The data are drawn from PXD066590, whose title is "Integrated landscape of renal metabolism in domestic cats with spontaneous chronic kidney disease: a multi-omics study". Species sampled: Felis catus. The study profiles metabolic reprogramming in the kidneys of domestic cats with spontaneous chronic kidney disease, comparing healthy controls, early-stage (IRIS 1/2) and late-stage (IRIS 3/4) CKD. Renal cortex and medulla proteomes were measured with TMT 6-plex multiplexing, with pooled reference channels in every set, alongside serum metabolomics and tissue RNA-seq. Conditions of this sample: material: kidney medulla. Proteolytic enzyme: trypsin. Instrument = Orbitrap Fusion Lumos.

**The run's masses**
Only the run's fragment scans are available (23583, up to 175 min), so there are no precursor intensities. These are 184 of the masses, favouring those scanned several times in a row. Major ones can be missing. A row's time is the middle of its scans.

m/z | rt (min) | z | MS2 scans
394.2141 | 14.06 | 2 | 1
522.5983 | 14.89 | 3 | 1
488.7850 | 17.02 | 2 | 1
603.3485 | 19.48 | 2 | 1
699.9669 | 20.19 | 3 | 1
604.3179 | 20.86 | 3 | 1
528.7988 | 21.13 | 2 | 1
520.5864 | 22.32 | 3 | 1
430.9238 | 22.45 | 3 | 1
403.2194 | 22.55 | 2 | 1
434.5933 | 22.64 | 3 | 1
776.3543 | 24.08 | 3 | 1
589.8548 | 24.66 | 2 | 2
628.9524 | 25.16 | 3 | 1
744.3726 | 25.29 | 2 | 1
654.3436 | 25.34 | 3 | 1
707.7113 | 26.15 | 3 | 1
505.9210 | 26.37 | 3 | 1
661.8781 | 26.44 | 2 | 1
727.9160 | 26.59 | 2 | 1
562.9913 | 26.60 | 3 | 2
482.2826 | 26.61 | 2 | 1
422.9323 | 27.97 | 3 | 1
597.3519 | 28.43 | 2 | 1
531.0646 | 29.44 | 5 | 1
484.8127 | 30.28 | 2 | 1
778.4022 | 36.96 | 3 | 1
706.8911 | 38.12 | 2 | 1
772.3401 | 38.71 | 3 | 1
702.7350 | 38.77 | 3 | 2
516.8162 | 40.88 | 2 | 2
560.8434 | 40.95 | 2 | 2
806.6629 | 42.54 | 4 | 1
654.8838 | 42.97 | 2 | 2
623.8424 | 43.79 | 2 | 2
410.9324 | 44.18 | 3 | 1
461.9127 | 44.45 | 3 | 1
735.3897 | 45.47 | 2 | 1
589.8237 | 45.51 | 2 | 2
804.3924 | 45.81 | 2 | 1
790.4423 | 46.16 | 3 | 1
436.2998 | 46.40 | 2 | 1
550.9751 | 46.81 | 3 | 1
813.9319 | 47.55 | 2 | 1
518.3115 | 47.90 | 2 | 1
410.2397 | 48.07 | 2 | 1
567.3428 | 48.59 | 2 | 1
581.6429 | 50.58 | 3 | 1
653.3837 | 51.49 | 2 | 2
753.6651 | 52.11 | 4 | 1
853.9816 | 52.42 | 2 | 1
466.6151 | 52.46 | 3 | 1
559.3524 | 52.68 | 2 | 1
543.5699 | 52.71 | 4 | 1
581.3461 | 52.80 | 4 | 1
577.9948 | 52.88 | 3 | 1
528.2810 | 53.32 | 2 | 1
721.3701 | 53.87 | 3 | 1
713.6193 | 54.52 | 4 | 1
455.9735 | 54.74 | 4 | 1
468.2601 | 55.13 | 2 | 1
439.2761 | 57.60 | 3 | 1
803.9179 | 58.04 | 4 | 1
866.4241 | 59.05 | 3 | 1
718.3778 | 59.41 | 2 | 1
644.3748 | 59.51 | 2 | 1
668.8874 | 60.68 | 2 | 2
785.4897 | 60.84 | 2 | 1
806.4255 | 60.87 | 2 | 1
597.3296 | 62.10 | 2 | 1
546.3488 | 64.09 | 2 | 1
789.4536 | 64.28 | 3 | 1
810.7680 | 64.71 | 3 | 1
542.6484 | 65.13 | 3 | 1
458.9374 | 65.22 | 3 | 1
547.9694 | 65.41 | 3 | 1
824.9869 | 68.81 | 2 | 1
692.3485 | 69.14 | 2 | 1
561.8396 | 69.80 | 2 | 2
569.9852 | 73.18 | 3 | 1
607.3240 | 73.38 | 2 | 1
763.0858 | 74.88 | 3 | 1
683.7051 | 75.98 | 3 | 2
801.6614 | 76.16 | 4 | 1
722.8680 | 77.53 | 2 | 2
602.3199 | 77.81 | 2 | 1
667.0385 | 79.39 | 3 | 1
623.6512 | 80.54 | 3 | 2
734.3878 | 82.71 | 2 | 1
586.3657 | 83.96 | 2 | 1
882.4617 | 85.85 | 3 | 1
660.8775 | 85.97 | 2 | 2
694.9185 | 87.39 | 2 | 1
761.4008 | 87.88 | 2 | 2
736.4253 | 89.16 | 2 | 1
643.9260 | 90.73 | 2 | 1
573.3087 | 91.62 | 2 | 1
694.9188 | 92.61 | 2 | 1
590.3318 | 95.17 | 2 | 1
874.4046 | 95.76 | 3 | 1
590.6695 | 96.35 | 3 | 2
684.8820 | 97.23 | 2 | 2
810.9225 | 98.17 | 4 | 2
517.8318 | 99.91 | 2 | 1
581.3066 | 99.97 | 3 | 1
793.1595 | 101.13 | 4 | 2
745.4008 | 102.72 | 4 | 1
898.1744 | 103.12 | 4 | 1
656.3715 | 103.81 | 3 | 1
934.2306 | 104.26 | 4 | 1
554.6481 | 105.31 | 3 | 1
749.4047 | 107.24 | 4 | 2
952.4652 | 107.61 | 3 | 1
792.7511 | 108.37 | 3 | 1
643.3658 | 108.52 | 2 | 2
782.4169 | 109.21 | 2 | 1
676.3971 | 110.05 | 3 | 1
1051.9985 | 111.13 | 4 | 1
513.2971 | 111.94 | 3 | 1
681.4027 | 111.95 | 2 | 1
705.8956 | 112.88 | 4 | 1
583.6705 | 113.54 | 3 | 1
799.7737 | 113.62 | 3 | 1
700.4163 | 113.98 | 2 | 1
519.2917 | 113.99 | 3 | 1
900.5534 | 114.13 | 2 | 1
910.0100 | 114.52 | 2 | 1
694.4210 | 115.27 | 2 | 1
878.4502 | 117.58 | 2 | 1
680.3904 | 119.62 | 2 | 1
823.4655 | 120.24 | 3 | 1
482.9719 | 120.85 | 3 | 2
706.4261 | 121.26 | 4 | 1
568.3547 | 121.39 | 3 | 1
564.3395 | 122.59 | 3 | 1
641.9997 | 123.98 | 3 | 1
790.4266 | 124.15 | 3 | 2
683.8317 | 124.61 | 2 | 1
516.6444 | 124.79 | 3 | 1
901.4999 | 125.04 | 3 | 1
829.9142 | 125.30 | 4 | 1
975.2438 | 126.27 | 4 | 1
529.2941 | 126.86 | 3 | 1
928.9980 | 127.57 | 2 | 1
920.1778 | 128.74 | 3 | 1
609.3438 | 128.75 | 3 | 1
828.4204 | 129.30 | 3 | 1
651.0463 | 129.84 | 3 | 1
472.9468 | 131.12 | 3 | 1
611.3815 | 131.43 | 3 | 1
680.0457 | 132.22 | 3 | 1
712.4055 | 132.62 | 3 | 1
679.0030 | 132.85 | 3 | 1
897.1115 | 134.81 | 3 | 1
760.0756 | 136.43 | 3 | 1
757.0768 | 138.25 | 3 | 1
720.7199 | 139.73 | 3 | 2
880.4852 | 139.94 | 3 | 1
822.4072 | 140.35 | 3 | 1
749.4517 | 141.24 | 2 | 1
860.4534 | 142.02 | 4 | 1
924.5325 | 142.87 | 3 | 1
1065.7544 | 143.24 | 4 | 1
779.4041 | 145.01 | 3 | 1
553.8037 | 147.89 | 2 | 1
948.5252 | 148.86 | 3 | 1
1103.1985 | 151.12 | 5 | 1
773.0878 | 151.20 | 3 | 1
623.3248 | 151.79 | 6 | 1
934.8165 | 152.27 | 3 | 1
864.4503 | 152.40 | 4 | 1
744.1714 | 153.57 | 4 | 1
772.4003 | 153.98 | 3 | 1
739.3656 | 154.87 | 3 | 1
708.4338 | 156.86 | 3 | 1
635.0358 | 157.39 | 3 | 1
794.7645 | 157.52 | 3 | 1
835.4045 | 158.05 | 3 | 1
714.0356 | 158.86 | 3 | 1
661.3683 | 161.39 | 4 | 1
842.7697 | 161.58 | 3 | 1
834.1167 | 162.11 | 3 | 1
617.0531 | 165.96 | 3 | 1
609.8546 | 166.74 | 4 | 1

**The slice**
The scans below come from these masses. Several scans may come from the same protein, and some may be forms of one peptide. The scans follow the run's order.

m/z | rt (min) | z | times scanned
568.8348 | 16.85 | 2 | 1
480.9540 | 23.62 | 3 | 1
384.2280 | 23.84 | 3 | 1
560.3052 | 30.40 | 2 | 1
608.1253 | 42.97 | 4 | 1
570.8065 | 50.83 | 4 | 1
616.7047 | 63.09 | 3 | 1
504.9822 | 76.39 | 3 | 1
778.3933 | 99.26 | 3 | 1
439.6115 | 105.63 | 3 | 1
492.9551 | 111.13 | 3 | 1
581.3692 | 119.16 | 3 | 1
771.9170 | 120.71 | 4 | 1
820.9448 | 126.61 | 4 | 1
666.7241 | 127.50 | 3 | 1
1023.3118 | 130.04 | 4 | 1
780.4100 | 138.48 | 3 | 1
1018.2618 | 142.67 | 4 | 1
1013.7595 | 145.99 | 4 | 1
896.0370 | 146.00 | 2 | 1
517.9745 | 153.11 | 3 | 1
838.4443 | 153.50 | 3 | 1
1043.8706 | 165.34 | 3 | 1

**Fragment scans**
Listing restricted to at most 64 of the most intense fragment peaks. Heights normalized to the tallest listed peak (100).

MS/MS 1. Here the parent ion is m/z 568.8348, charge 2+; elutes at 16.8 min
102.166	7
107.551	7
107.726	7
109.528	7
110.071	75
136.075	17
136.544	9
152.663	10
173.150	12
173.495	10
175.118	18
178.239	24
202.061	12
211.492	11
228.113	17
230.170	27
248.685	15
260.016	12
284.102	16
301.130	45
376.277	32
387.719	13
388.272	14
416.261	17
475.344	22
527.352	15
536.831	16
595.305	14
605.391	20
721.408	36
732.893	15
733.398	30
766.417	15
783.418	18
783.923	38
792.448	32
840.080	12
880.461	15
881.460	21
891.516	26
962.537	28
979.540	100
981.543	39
Candidates:
1. K[TMT6plex]YAEAVAR, probability 35%
2. another sequence or form, probability 65%
Peak annotations:
y1	175.118
y4	416.261
b4	721.408
b5	792.448
b6	891.516
b7	962.537
b5-H2O^2	387.719
imm Y	136.075
tag ion	230.170

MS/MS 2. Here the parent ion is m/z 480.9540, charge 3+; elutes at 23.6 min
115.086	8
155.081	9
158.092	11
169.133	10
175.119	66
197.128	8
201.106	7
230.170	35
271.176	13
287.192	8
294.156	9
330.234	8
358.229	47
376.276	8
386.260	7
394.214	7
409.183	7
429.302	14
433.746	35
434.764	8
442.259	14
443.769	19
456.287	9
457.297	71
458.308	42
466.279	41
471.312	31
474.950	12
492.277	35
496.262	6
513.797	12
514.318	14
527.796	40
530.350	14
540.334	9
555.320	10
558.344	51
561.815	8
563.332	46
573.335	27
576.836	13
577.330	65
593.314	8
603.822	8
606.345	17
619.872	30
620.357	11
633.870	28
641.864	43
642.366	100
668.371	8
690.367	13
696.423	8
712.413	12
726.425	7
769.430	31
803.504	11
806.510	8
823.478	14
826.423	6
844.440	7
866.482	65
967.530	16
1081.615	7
Candidates:
1. [TMT6plex]-GAVTPGRDAVLR, probability 99%
Peak annotations:
y1	175.119
y4	458.308
y5	573.335
y8^2	442.259
b1	287.192
b2	358.229
b3	457.297
b4	558.344
b6	712.413
b7^2	434.764
b8^2	492.277
b9^2	527.796
b10^2	577.330
b11^2	633.870
y1-NH3	158.092
y2-NH3	271.176
y5-H2O	555.320
y7-NH3	769.430
y8-NH3	866.482
y8-NH3^2	433.746
y9-NH3	967.530
b4-H2O	540.334
a2	330.234
a3	429.302
a4	530.350
precursor-H2O^3	474.950
internal PG	155.081
tag ion	230.170

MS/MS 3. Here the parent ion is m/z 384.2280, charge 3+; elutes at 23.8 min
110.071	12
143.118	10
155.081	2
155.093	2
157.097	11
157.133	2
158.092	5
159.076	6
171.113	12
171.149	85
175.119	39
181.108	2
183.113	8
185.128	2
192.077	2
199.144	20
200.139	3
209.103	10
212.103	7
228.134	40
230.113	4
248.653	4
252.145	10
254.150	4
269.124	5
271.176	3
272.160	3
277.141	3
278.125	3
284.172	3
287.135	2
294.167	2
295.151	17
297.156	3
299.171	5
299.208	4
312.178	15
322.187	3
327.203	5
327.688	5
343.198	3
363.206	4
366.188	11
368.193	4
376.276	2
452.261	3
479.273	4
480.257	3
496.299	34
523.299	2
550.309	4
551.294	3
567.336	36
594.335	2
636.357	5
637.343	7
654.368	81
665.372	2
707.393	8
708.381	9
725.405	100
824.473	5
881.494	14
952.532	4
Candidates:
1. ALAANITAHLR, probability 85%
2. ALAANITALHR, probability 10%
Peak annotations under the best match:
y1	175.119
y4	496.299
y4^2	248.653
y7	824.473
b2	185.128
b4	327.203
y1-NH3	158.092
y2-NH3	271.176
y4-NH3	479.273
a2	157.133
a4	299.208
imm H	110.071

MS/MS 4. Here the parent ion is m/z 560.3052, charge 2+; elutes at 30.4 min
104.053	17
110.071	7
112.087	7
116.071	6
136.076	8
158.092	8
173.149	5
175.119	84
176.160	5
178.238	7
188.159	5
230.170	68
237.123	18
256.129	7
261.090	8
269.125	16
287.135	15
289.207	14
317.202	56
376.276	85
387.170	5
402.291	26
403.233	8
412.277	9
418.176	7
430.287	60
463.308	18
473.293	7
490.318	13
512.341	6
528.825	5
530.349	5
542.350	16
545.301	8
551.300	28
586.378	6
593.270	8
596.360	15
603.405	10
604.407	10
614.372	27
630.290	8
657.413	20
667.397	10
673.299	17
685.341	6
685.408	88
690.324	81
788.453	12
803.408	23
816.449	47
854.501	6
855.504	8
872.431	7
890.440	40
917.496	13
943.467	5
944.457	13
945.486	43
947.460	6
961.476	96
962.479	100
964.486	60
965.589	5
Candidates:
1. [TMT6plex]-SLPSAMER, probability 99%
Peak annotations:
y1	175.119
y5	593.270
y6	690.324
y7	803.408
b1	317.202
b2	430.287
b4	614.372
b5	685.408
b6	816.449
b7	945.486
y1-NH3	158.092
y2-NH3	287.135
y3-NH3	418.176
y6-NH3	673.299
b2-H2O	412.277
b4-H2O	596.360
b5-H2O	667.397
a1	289.207
a2	402.291
a4	586.378
a5	657.413
a6	788.453
a7	917.496
precursor-H2O^2	551.300
internal PSA	256.129
internal ME	261.090
internal PSAM	387.170
imm M	104.053
imm R-NH3	112.087
tag ion	230.170

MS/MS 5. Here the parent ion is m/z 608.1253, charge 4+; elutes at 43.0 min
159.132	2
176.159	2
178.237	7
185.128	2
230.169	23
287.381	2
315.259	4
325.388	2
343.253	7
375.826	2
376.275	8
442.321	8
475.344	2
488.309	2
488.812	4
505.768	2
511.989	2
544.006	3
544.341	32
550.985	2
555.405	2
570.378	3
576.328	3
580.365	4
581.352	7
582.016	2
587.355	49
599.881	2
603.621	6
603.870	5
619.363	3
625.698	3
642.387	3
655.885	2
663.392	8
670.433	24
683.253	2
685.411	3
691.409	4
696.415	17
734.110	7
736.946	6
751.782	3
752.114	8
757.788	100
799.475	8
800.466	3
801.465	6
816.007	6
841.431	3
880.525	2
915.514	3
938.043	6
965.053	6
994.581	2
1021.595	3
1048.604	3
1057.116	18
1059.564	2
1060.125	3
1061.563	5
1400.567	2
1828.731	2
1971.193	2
Candidates:
1. [TMT6plex]-LVIDEPAK[TMT6plex]EK[TMT6plex]NEK[TMT6plex], probability 99%
Peak annotations:
y1	376.275
y3	619.363
y4^2	488.812
y6^3	488.309
y7^3	511.989
y8^2	816.007
y8^3	544.341
y9^2	880.525
y9^3	587.355
y10^2	938.043
y10^3	625.698
y11^2	994.581
y11^3	663.392
y12^3	696.415
b1	343.253
b2	442.321
b3	555.405
b4	670.433
b5	799.475
b11^3	642.387
b12^3	685.411
a1	315.259
precursor-H2O^4	603.621
precursor-NH3^4	603.870
tag ion	230.169

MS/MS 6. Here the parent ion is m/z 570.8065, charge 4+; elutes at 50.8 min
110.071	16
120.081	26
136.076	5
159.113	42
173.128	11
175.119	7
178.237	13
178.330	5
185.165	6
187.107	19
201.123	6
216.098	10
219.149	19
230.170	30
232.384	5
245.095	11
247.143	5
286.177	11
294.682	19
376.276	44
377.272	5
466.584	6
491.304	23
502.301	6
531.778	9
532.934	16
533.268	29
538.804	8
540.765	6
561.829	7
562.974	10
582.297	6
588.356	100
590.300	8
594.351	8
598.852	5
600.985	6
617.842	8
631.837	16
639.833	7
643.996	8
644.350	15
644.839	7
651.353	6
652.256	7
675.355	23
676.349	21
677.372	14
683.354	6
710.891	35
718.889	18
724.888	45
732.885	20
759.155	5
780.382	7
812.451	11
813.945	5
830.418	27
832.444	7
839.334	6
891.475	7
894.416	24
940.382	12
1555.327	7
Candidates:
1. SVVLMSHLGRPDGVPM[Oxidation]PDK[TMT6plex], probability 80%
2. another sequence or form, probability 20%
Peak annotations:
y1	376.276
y2	491.304
y3	588.356
y3^2	294.682
y5	832.444
b2	187.107
b3	286.177
b13^2	675.355
b14^2	724.888
a2	159.113
imm H	110.071
tag ion	230.170

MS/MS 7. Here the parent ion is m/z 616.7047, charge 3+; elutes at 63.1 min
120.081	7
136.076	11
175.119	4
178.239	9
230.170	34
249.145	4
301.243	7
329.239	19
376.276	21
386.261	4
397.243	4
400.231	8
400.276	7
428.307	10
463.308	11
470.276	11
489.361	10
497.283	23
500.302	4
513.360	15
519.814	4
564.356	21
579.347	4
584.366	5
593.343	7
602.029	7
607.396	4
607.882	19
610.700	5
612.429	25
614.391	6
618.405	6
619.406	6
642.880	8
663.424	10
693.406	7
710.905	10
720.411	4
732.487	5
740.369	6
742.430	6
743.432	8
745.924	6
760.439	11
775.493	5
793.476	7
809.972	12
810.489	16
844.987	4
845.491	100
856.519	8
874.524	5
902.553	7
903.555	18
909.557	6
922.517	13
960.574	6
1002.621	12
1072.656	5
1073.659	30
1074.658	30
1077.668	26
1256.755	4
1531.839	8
Candidates:
1. [TMT6plex]-VVPREEVFVTSK[TMT6plex], probability 99%
Peak annotations:
y1	376.276
y2	463.308
y3	564.356
y4	663.424
y6	909.557
y10^2	710.905
y11^2	760.439
b1	329.239
b2	428.307
b6^2	470.276
b7^2	519.814
b8^2	593.343
b9^2	642.880
b10^2	693.406
b5-NH3	793.476
b5-NH3^2	397.243
b6-NH3	922.517
a1	301.243
precursor-H2O^3	610.700
imm F	120.081
tag ion	230.170

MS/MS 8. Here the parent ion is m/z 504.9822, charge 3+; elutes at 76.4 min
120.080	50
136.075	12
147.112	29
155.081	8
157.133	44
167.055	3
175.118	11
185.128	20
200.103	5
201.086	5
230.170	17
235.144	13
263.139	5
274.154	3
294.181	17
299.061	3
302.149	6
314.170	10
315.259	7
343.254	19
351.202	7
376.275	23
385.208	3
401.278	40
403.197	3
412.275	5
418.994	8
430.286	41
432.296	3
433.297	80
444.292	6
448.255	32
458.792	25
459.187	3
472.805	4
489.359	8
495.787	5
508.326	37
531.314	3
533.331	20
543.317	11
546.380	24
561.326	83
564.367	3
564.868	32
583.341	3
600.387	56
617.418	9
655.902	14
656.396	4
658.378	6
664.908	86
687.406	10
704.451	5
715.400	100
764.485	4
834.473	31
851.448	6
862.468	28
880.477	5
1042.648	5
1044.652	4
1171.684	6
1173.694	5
Candidates:
1. ALEALVDK[TMT6plex]GLVR, probability 99%
Peak annotations:
y1	175.118
y4	444.292
y5^2	401.278
y6^2	458.792
y7^2	508.326
y8^2	564.868
y9^2	600.387
y10^2	664.908
b2	185.128
b3	314.170
b4	385.208
y10-H2O^2	655.902
y10-NH3^2	656.396
a2	157.133
tag ion	230.170

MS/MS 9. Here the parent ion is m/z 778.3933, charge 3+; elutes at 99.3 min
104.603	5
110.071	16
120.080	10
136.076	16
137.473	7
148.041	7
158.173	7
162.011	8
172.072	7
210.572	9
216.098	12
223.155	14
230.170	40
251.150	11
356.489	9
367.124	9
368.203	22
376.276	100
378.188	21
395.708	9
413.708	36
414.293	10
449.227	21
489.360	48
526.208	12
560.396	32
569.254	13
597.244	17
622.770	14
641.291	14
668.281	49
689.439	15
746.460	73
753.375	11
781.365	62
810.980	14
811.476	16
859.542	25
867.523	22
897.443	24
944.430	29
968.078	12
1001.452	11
Candidates:
1. HIDC[Carbamidomethyl]AAIYGNETEIGEALK[TMT6plex], probability 99%
Peak annotations:
y1	376.276
y2	489.360
y3	560.396
y4	689.439
y5	746.460
y6	859.542
b2	251.150
b4	526.208
b5	597.244
b6	668.281
b7	781.365
b8	944.430
b9	1001.452
b11^2	622.770
a2	223.155
a5	569.254
a7	753.375
internal GN	172.072
imm H	110.071
imm Y	136.076
tag ion	230.170

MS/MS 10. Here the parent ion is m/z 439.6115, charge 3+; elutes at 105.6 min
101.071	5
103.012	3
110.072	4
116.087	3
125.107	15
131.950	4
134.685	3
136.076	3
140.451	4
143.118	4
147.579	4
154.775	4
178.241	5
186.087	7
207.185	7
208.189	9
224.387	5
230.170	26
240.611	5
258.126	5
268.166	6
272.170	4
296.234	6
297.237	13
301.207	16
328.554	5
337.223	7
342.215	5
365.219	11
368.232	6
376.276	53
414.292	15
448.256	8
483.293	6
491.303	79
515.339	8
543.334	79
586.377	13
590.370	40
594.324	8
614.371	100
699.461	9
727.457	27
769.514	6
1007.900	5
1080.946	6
Candidates:
1. [TMT6plex]-ALEALVDK[TMT6plex], probability 99%
Peak annotations:
y1	376.276
y2	491.303
y3	590.370
b1	301.207
b2	414.292
b3	543.334
b4	614.371
b5	727.457
a3	515.339
a4	586.377
a5	699.461
tag ion	230.170

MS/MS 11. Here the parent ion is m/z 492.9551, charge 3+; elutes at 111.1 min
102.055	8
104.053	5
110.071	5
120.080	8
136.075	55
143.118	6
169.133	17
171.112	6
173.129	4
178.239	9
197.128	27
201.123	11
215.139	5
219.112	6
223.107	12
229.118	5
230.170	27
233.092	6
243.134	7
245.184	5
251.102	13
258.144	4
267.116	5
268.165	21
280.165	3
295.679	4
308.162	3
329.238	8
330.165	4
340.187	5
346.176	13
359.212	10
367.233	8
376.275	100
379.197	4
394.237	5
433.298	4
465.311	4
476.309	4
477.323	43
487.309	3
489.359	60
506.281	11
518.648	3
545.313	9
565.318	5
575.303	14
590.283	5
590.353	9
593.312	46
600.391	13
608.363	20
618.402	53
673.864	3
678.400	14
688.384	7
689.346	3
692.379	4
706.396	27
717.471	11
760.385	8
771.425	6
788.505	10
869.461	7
Candidates:
1. YSLEPVAVELK[TMT6plex], probability 99%
Peak annotations:
y1	376.275
y2	489.359
y2^2	245.184
y3	618.402
y4	717.471
y5	788.505
b2	251.102
b5	590.283
b6	689.346
b7	760.385
y3-H2O	600.391
b2-H2O	233.092
b3-H2O	346.176
a2	223.107
internal VA-CO	143.118
internal PV-CO	169.133
internal VA	171.112
internal SL-CO	173.129
internal PV	197.128
internal SL	201.123
internal LE-CO	215.139
internal VE	229.118
internal LE	243.134
internal PVA	268.165
internal SLE	330.165
internal LEP	340.187
internal PVAV	367.233
imm E	102.055
imm Y	136.075
tag ion	230.170

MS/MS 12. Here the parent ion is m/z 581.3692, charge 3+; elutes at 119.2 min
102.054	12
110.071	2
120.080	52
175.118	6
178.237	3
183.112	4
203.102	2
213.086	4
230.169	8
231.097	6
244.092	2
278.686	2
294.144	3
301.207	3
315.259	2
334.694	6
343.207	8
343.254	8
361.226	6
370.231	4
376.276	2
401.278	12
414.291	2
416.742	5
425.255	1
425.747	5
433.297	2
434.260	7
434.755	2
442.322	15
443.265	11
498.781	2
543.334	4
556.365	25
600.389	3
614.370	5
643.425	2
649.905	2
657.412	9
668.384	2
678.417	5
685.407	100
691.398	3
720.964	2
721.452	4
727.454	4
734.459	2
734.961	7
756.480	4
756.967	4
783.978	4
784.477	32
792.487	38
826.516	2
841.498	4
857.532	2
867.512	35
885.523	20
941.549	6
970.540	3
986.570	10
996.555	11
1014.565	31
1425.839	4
Compared with scan 8, the neutral mass is about 229.16 Da heavier. The peaks in common include that scan's y1, y5^2 and y9^2. Shifted by that mass: scan 8's b2 to 414.291, b3 to 543.334, b4 to 614.370.
Candidates:
1. [TMT6plex]-ALEALVDK[TMT6plex]GLVR, probability 90%
Peak annotations:
y1	175.118
y5^2	401.278
y9^2	600.389
y11^2	721.452
b1	301.207
b2	414.291
b3	543.334
b4	614.370
b5	727.454
b6	826.516
b7	941.549
b8^2	649.905
b9^2	678.417
b10^2	734.961
imm E	102.054
tag ion	230.169

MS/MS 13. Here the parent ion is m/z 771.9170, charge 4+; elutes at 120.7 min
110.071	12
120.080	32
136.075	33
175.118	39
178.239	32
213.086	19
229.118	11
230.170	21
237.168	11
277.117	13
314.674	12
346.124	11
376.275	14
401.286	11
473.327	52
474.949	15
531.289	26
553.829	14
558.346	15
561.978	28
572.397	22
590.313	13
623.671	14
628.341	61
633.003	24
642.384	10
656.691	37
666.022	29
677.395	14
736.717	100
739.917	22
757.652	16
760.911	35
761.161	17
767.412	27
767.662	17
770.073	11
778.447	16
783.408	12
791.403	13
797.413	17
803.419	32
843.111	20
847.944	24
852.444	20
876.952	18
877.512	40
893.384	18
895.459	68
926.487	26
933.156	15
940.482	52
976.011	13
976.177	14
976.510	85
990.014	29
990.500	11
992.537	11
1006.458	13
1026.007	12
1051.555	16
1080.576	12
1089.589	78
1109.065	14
Candidates:
1. [TMT6plex]-GAVTPGRDAVLRC[Carbamidomethyl]EGQVPDVTFELLR, probability 99%
Peak annotations:
y1	175.118
y3	401.286
y5	677.395
y6	778.447
y7	877.512
y8	992.537
y9	1089.589
y18^2	1051.555
y19^2	1109.065
y22^3	843.111
b4	558.346
b12^3	474.949
b15^3	590.313
b16^3	633.003
b17^3	666.022
b19^3	736.717
b21^3	803.419
b22^3	852.444
b23^3	895.459
b24^3	933.156
b14-NH3^2	847.944
b16-NH3^2	940.482
b17-NH3^2	990.014
precursor-H2O^4	767.412
precursor-NH3^4	767.662
internal PD	213.086
internal FE	277.117
imm F	120.080
tag ion	230.170

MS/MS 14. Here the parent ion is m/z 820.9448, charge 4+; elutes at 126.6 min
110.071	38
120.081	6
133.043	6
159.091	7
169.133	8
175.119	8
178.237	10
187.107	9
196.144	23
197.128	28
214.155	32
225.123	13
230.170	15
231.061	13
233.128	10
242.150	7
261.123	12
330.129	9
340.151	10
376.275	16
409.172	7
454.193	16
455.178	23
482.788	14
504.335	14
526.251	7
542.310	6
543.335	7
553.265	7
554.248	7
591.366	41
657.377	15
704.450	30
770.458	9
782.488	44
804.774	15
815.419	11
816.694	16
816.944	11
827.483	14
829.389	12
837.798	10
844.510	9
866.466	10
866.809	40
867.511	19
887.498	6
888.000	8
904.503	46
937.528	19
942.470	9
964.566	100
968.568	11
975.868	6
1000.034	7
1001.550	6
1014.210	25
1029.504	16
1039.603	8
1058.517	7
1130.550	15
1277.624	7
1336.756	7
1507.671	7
Candidates:
1. QIDDVLSVASVRPAVLQVEC[Carbamidomethyl]HPYLSQK[TMT6plex], probability 90%
Peak annotations:
y1	376.275
y2	504.335
y3	591.366
y4	704.450
y5	867.511
y6	964.566
y6^2	482.788
y21^3	866.466
b2	242.150
y7-H2O^2	542.310
b2-NH3	225.123
b3-NH3	340.151
b4-H2O	454.193
b4-NH3	455.178
b5-H2O	553.265
b5-NH3	554.248
b17-H2O^2	887.498
b18-NH3^2	937.528
b19-H2O^2	1001.550
a2	214.155
precursor-NH3^4	816.694
internal SV	187.107
internal DD	231.061
internal PY-CO	233.128
internal PY	261.123
internal DDV	330.129
imm H	110.071
imm C(cam)	133.043
tag ion	230.170
precursor-NH3^4 iso1	816.944
b17-H2O^2 iso1	888.000

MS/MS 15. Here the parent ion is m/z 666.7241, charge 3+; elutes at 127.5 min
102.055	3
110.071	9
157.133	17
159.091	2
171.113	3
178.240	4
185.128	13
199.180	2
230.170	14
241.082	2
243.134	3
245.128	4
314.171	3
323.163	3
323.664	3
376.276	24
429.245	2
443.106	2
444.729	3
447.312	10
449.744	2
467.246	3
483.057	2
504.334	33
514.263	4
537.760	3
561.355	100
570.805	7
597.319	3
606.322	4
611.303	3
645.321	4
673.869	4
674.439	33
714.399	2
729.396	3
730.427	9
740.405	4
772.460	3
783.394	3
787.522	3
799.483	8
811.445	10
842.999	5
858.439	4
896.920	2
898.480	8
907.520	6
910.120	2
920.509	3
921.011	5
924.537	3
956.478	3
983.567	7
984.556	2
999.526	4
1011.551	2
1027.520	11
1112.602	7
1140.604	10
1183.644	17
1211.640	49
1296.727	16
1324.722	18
Candidates:
1. ALESPERPFLAILGGAK[TMT6plex], probability 99%
Peak annotations:
y1	376.276
y2	447.312
y3	504.334
y4	561.355
y5	674.439
y6	787.522
y13^2	799.483
y14^2	842.999
y15^2	907.520
b2	185.128
b3	314.171
b7	783.394
b9	1027.520
b9^2	514.263
b10	1140.604
b10^2	570.805
b11	1211.640
b11^2	606.322
b12	1324.722
b11-H2O^2	597.319
a2	157.133
a9	999.526
a10	1112.602
a11	1183.644
a12	1296.727
internal LG	171.113
internal LE	243.134
internal PF	245.128
internal PERPFL	740.405
imm E	102.055
tag ion	230.170

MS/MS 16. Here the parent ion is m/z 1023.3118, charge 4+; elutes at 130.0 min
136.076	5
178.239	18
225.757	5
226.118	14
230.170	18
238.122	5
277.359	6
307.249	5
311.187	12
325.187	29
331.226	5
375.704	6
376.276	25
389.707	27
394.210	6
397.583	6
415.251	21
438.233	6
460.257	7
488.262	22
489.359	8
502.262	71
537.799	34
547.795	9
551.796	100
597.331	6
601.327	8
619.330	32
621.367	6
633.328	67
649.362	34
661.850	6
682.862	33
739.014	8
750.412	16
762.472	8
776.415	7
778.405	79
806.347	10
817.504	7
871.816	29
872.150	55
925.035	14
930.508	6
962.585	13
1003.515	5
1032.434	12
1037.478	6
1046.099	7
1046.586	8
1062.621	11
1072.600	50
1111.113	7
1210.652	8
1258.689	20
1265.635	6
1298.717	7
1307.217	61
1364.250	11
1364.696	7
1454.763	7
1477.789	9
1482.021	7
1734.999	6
Candidates:
1. [TMT6plex]-GQPHEPQVYVLPPTQEELSEN[Ammonia-loss]K[TMT6plex]VSVTC[Carbamidomethyl]LIK[TMT6plex], probability 20%
2. [TMT6plex]-GQPHEPQVYVLPPTQ[Ammonia-loss]EELSENK[TMT6plex]VSVTC[Carbamidomethyl]LIK[TMT6plex], probability 15%
3. another sequence or form, probability 65%
Peak annotations under the best match:
y1	376.276
y2	489.359
y4	762.472
y6	962.585
y18^2	1258.689
y19^2	1307.217
y19^3	871.816
y24^3	1072.600
b2	415.251
b4	649.362
b4^2	325.187
b5	778.405
b5^2	389.707
b6^2	438.233
b7	1003.515
b7^2	502.262
b8^2	551.796
b9^2	633.328
b10^2	682.862
b11	1477.789
a4	621.367
a5	750.412
internal QP	226.118
imm Y	136.076
tag ion	230.170
y19^3 iso1	872.150

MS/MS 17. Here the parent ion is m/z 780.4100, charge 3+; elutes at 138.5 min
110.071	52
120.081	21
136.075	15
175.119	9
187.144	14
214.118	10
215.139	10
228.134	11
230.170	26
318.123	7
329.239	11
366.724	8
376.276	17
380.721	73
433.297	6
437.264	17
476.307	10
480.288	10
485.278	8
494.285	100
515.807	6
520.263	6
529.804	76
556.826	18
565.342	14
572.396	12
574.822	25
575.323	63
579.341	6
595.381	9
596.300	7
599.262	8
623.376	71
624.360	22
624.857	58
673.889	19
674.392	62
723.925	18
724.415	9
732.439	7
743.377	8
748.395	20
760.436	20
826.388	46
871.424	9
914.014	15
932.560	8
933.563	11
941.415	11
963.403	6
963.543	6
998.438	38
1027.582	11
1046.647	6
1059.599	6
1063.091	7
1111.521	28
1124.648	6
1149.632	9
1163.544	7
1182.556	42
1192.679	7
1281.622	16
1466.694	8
Candidates:
1. [TMT6plex]-VFFHLNAVALGDGGLYTC[Carbamidomethyl]R, probability 99%
Peak annotations:
y1	175.119
y4	599.262
y7	826.388
y8	941.415
y9	998.438
y10	1111.521
y11	1182.556
y12	1281.622
y14	1466.694
b1	329.239
b2	476.307
b3	623.376
b4	760.436
b4^2	380.721
b5^2	437.264
b6^2	494.285
b7^2	529.804
b8^2	579.341
y2-NH3	318.123
b6-H2O^2	485.278
a3	595.381
a4	732.439
internal LN	228.134
imm H	110.071
imm F	120.081
imm Y	136.075
tag ion	230.170

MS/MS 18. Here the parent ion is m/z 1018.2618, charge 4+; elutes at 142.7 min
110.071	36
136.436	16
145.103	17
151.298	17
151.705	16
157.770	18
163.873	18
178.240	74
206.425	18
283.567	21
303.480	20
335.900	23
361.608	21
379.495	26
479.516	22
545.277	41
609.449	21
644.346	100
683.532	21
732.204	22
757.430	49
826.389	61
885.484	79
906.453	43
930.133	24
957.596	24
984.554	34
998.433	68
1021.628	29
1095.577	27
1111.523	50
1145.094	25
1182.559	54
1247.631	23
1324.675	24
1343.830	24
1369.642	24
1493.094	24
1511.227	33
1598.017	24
Candidates:
1. [TMT6plex]-GEEVLQVPM[Oxidation]SSTSPDRVFFHLNAVALGDGGLYTC[Carbamidomethyl]R isolated at M+2, probability 75%
2. [TMT6plex]-GEEVLQVPMSSTSP[Oxidation]DRVFFHLNAVALGDGGLYTC[Carbamidomethyl]R isolated at M+2, probability 10%
3. another sequence or form, probability 15%
Peak annotations under the best match:
y7	826.389
y9	998.433
y10	1111.523
y11	1182.559
b3	545.277
b4	644.346
b5	757.430
b6	885.484
b7	984.554
imm H	110.071

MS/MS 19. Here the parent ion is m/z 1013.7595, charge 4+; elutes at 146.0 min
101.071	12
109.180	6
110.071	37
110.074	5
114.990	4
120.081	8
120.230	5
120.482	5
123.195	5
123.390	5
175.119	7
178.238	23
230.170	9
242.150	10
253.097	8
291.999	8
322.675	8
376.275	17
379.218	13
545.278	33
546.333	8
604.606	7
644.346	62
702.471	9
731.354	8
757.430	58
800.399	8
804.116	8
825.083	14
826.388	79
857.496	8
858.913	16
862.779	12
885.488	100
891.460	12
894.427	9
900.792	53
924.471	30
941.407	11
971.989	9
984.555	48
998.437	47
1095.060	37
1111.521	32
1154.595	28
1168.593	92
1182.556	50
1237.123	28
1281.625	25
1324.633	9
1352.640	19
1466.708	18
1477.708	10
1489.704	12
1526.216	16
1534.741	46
Compared with scan 17, this peptide measures about 1712.80 Da heavier. The peaks in common include that scan's y1, y7, y8, y9, y10, y11, y12 and y14. Moved by the same mass, divided by the ion's charge: scan 17's b4^2 to 1237.123 (b20^2 here).
Candidates:
1. [TMT6plex]-GEEVLQVPMSSTSPDRVFFHLNAVALGDGGLYTC[Carbamidomethyl]R, probability 99%
Peak annotations:
y1	175.119
y7	826.388
y8	941.407
y9	998.437
y10	1111.521
y11	1182.556
y12	1281.625
y14	1466.708
y28^2	1534.741
b3	545.278
b4	644.346
b5	757.430
b6	885.488
b7	984.555
b16^2	971.989
b18^2	1095.060
b19^2	1168.593
b20^2	1237.123
b20^3	825.083
b21^3	862.779
b22^3	900.792
b23^3	924.471
y27-NH3^2	1477.708
y28-NH3^2	1526.216
a6	857.496
internal LQ	242.150
imm Q	101.071
imm H	110.071
imm F	120.081
tag ion	230.170

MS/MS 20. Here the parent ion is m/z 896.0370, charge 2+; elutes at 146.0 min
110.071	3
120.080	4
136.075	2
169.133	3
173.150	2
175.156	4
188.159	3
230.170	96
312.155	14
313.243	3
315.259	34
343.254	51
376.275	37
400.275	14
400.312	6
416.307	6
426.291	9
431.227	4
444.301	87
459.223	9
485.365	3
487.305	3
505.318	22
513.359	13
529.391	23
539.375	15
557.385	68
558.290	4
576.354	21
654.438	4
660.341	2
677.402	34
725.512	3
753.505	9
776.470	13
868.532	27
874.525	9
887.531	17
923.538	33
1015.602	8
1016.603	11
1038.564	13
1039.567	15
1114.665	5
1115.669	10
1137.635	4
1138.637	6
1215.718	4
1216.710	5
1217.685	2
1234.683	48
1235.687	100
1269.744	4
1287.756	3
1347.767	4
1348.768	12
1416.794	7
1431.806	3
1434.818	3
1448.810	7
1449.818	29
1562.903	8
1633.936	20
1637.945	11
Candidates:
1. [TMT6plex]-ITLPVDFVTAEK[TMT6plex], probability 99%
Peak annotations:
y1	376.275
y2	505.318
y3	576.354
y4	677.402
y5	776.470
y6	923.538
y7	1038.564
y8	1137.635
y9	1234.683
y10	1347.767
y11	1448.810
b1	343.254
b2	444.301
b3	557.385
b4	654.438
b5	753.505
b6	868.532
b7	1015.602
b8	1114.665
b9	1215.718
y2-H2O	487.305
b2-H2O	426.291
b3-H2O	539.375
a1	315.259
a2	416.307
a3	529.391
a5	725.512
internal PVD	312.155
internal PVDF	459.223
internal PVDFV	558.290
imm F	120.080
tag ion	230.170
b7 iso1	1016.603
y7 iso1	1039.567

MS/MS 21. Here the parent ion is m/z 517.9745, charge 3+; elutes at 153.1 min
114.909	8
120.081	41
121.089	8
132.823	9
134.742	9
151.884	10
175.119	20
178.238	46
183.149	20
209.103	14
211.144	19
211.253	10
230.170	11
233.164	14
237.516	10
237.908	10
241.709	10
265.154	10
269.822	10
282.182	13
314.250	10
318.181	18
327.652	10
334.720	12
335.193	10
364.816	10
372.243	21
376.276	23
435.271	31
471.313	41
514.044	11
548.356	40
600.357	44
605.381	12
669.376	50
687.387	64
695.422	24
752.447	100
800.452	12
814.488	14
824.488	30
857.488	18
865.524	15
Candidates:
1. [TMT6plex]-AAVESLGFILFR, probability 99%
Peak annotations:
y1	175.119
y3	435.271
y4	548.356
y5	695.422
y6	752.447
y7	865.524
b2	372.243
b3	471.313
b4	600.357
b5	687.387
b7	857.488
b5-H2O	669.376
internal LGF	318.181
imm F	120.081
tag ion	230.170

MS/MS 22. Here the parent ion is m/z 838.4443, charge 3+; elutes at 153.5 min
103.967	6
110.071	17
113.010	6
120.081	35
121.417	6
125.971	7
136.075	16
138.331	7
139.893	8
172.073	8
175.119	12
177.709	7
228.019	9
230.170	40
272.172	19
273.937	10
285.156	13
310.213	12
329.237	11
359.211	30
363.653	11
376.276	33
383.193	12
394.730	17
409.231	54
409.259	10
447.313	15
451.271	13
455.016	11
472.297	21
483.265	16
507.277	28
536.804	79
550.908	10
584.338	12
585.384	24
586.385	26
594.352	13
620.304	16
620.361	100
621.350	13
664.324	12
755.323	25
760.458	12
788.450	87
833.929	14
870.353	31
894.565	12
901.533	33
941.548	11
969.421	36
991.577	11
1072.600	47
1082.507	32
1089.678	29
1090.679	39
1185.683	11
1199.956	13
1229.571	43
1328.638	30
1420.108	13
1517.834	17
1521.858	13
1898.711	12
Candidates:
1. [TMT6plex]-NYLPAINGIVFLVDC[Carbamidomethyl]ADHPR, probability 99%
Peak annotations:
y1	175.119
y2	272.172
y3	409.231
y6	755.323
y7	870.353
y8	969.421
y9	1082.507
y10	1229.571
y11	1328.638
b2	507.277
b3	620.361
b5	788.450
b6	901.533
b8	1072.600
b9	1185.683
a5	760.458
internal NG	172.073
internal ING	285.156
imm H	110.071
imm F	120.081
imm Y	136.075
tag ion	230.170

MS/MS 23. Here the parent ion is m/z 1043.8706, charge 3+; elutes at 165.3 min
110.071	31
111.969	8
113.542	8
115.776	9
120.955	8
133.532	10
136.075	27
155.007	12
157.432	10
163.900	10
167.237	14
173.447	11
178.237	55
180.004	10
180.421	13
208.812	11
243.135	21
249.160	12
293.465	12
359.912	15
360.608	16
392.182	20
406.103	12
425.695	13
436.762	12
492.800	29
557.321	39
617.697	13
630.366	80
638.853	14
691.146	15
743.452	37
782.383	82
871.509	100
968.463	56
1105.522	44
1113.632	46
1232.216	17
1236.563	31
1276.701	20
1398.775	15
Candidates:
1. [TMT6plex]-TLADLQLEYLDLYLMHWPYAFER, probability 90%
Peak annotations:
y6	782.383
y7	968.463
y8	1105.522
y9	1236.563
b4	630.366
b5	743.452
b6	871.509
b8	1113.632
b9	1276.701
internal LE	243.135
internal YLD	392.182
imm H	110.071
imm Y	136.075

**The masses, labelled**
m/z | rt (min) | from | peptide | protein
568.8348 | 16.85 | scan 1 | K[TMT6plex]YAEAVAR (only a guess) | PGK1, if the peptide is right
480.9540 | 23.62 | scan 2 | [TMT6plex]-GAVTPGRDAVLR | A1BG
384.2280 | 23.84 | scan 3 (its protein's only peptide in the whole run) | ALAANITAHLR | NPC1L1 (rests on one peptide)
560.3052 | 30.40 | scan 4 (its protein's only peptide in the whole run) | [TMT6plex]-SLPSAMER | IgG constant region (A0A291NHE9) (rests on one peptide)
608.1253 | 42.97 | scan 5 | [TMT6plex]-LVIDEPAK[TMT6plex]EK[TMT6plex]NEK[TMT6plex] | HDGF
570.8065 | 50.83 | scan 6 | SVVLMSHLGRPDGVPM[Oxidation]PDK[TMT6plex] (uncertain) | PGK1, if the peptide is right
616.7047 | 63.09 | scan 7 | [TMT6plex]-VVPREEVFVTSK[TMT6plex] | AKR1A1
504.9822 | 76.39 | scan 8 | ALEALVDK[TMT6plex]GLVR | AKR1A1
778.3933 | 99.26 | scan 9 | HIDC[Carbamidomethyl]AAIYGNETEIGEALK[TMT6plex] | AKR1A1
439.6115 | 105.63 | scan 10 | [TMT6plex]-ALEALVDK[TMT6plex] | AKR1A1
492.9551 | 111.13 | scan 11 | YSLEPVAVELK[TMT6plex] | PGK1
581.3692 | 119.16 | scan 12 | [TMT6plex]-ALEALVDK[TMT6plex]GLVR | AKR1A1
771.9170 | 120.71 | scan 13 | [TMT6plex]-GAVTPGRDAVLRC[Carbamidomethyl]EGQVPDVTFELLR | A1BG
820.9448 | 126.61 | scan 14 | QIDDVLSVASVRPAVLQVEC[Carbamidomethyl]HPYLSQK[TMT6plex] | AKR1A1
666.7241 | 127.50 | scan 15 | ALESPERPFLAILGGAK[TMT6plex] | PGK1
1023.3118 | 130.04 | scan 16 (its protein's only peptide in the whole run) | [TMT6plex]-GQPHEPQVYVLPPTQEELSEN[Ammonia-loss]K[TMT6plex]VSVTC[Carbamidomethyl]LIK[TMT6plex] (only a guess) | IgG constant region (A0A291NHE9), if the peptide is right (rests on one peptide)
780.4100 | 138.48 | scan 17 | [TMT6plex]-VFFHLNAVALGDGGLYTC[Carbamidomethyl]R | A1BG
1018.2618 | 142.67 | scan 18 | [TMT6plex]-GEEVLQVPM[Oxidation]SSTSPDRVFFHLNAVALGDGGLYTC[Carbamidomethyl]R isolated at M+2 (site uncertain) | A1BG
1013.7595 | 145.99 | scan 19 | [TMT6plex]-GEEVLQVPMSSTSPDRVFFHLNAVALGDGGLYTC[Carbamidomethyl]R | A1BG
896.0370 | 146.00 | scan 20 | [TMT6plex]-ITLPVDFVTAEK[TMT6plex] | PGK1
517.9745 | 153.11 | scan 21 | [TMT6plex]-AAVESLGFILFR | PSMD1
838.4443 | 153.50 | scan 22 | [TMT6plex]-NYLPAINGIVFLVDC[Carbamidomethyl]ADHPR | SAR1A
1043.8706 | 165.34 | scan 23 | [TMT6plex]-TLADLQLEYLDLYLMHWPYAFER | AKR1A1

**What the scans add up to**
- Scans 2, 13, 17, 18 and 19: 4 peptides of Ig-like domain-containing protein (A1BG, A0ABI8APP3). These scans cover residues 250-284 and 419-444 of its 503 residues.
- Scans 7, 8, 9, 10, 12, 14 and 23: 6 peptides of Aldo-keto reductase family 1 member A1 (AKR1A1, A0ABI8A0B5). These scans cover residues 43-61, 69-80, 98-120, 146-157 and 168-194 of its 325 residues.
- Scans 11, 15 and 20: 3 peptides of Phosphoglycerate kinase (PGK1, A0ABI7VS79). These scans cover residues 76-86, 200-216 and 280-291 of its 417 residues. Scans 1 and 6 may belong here too.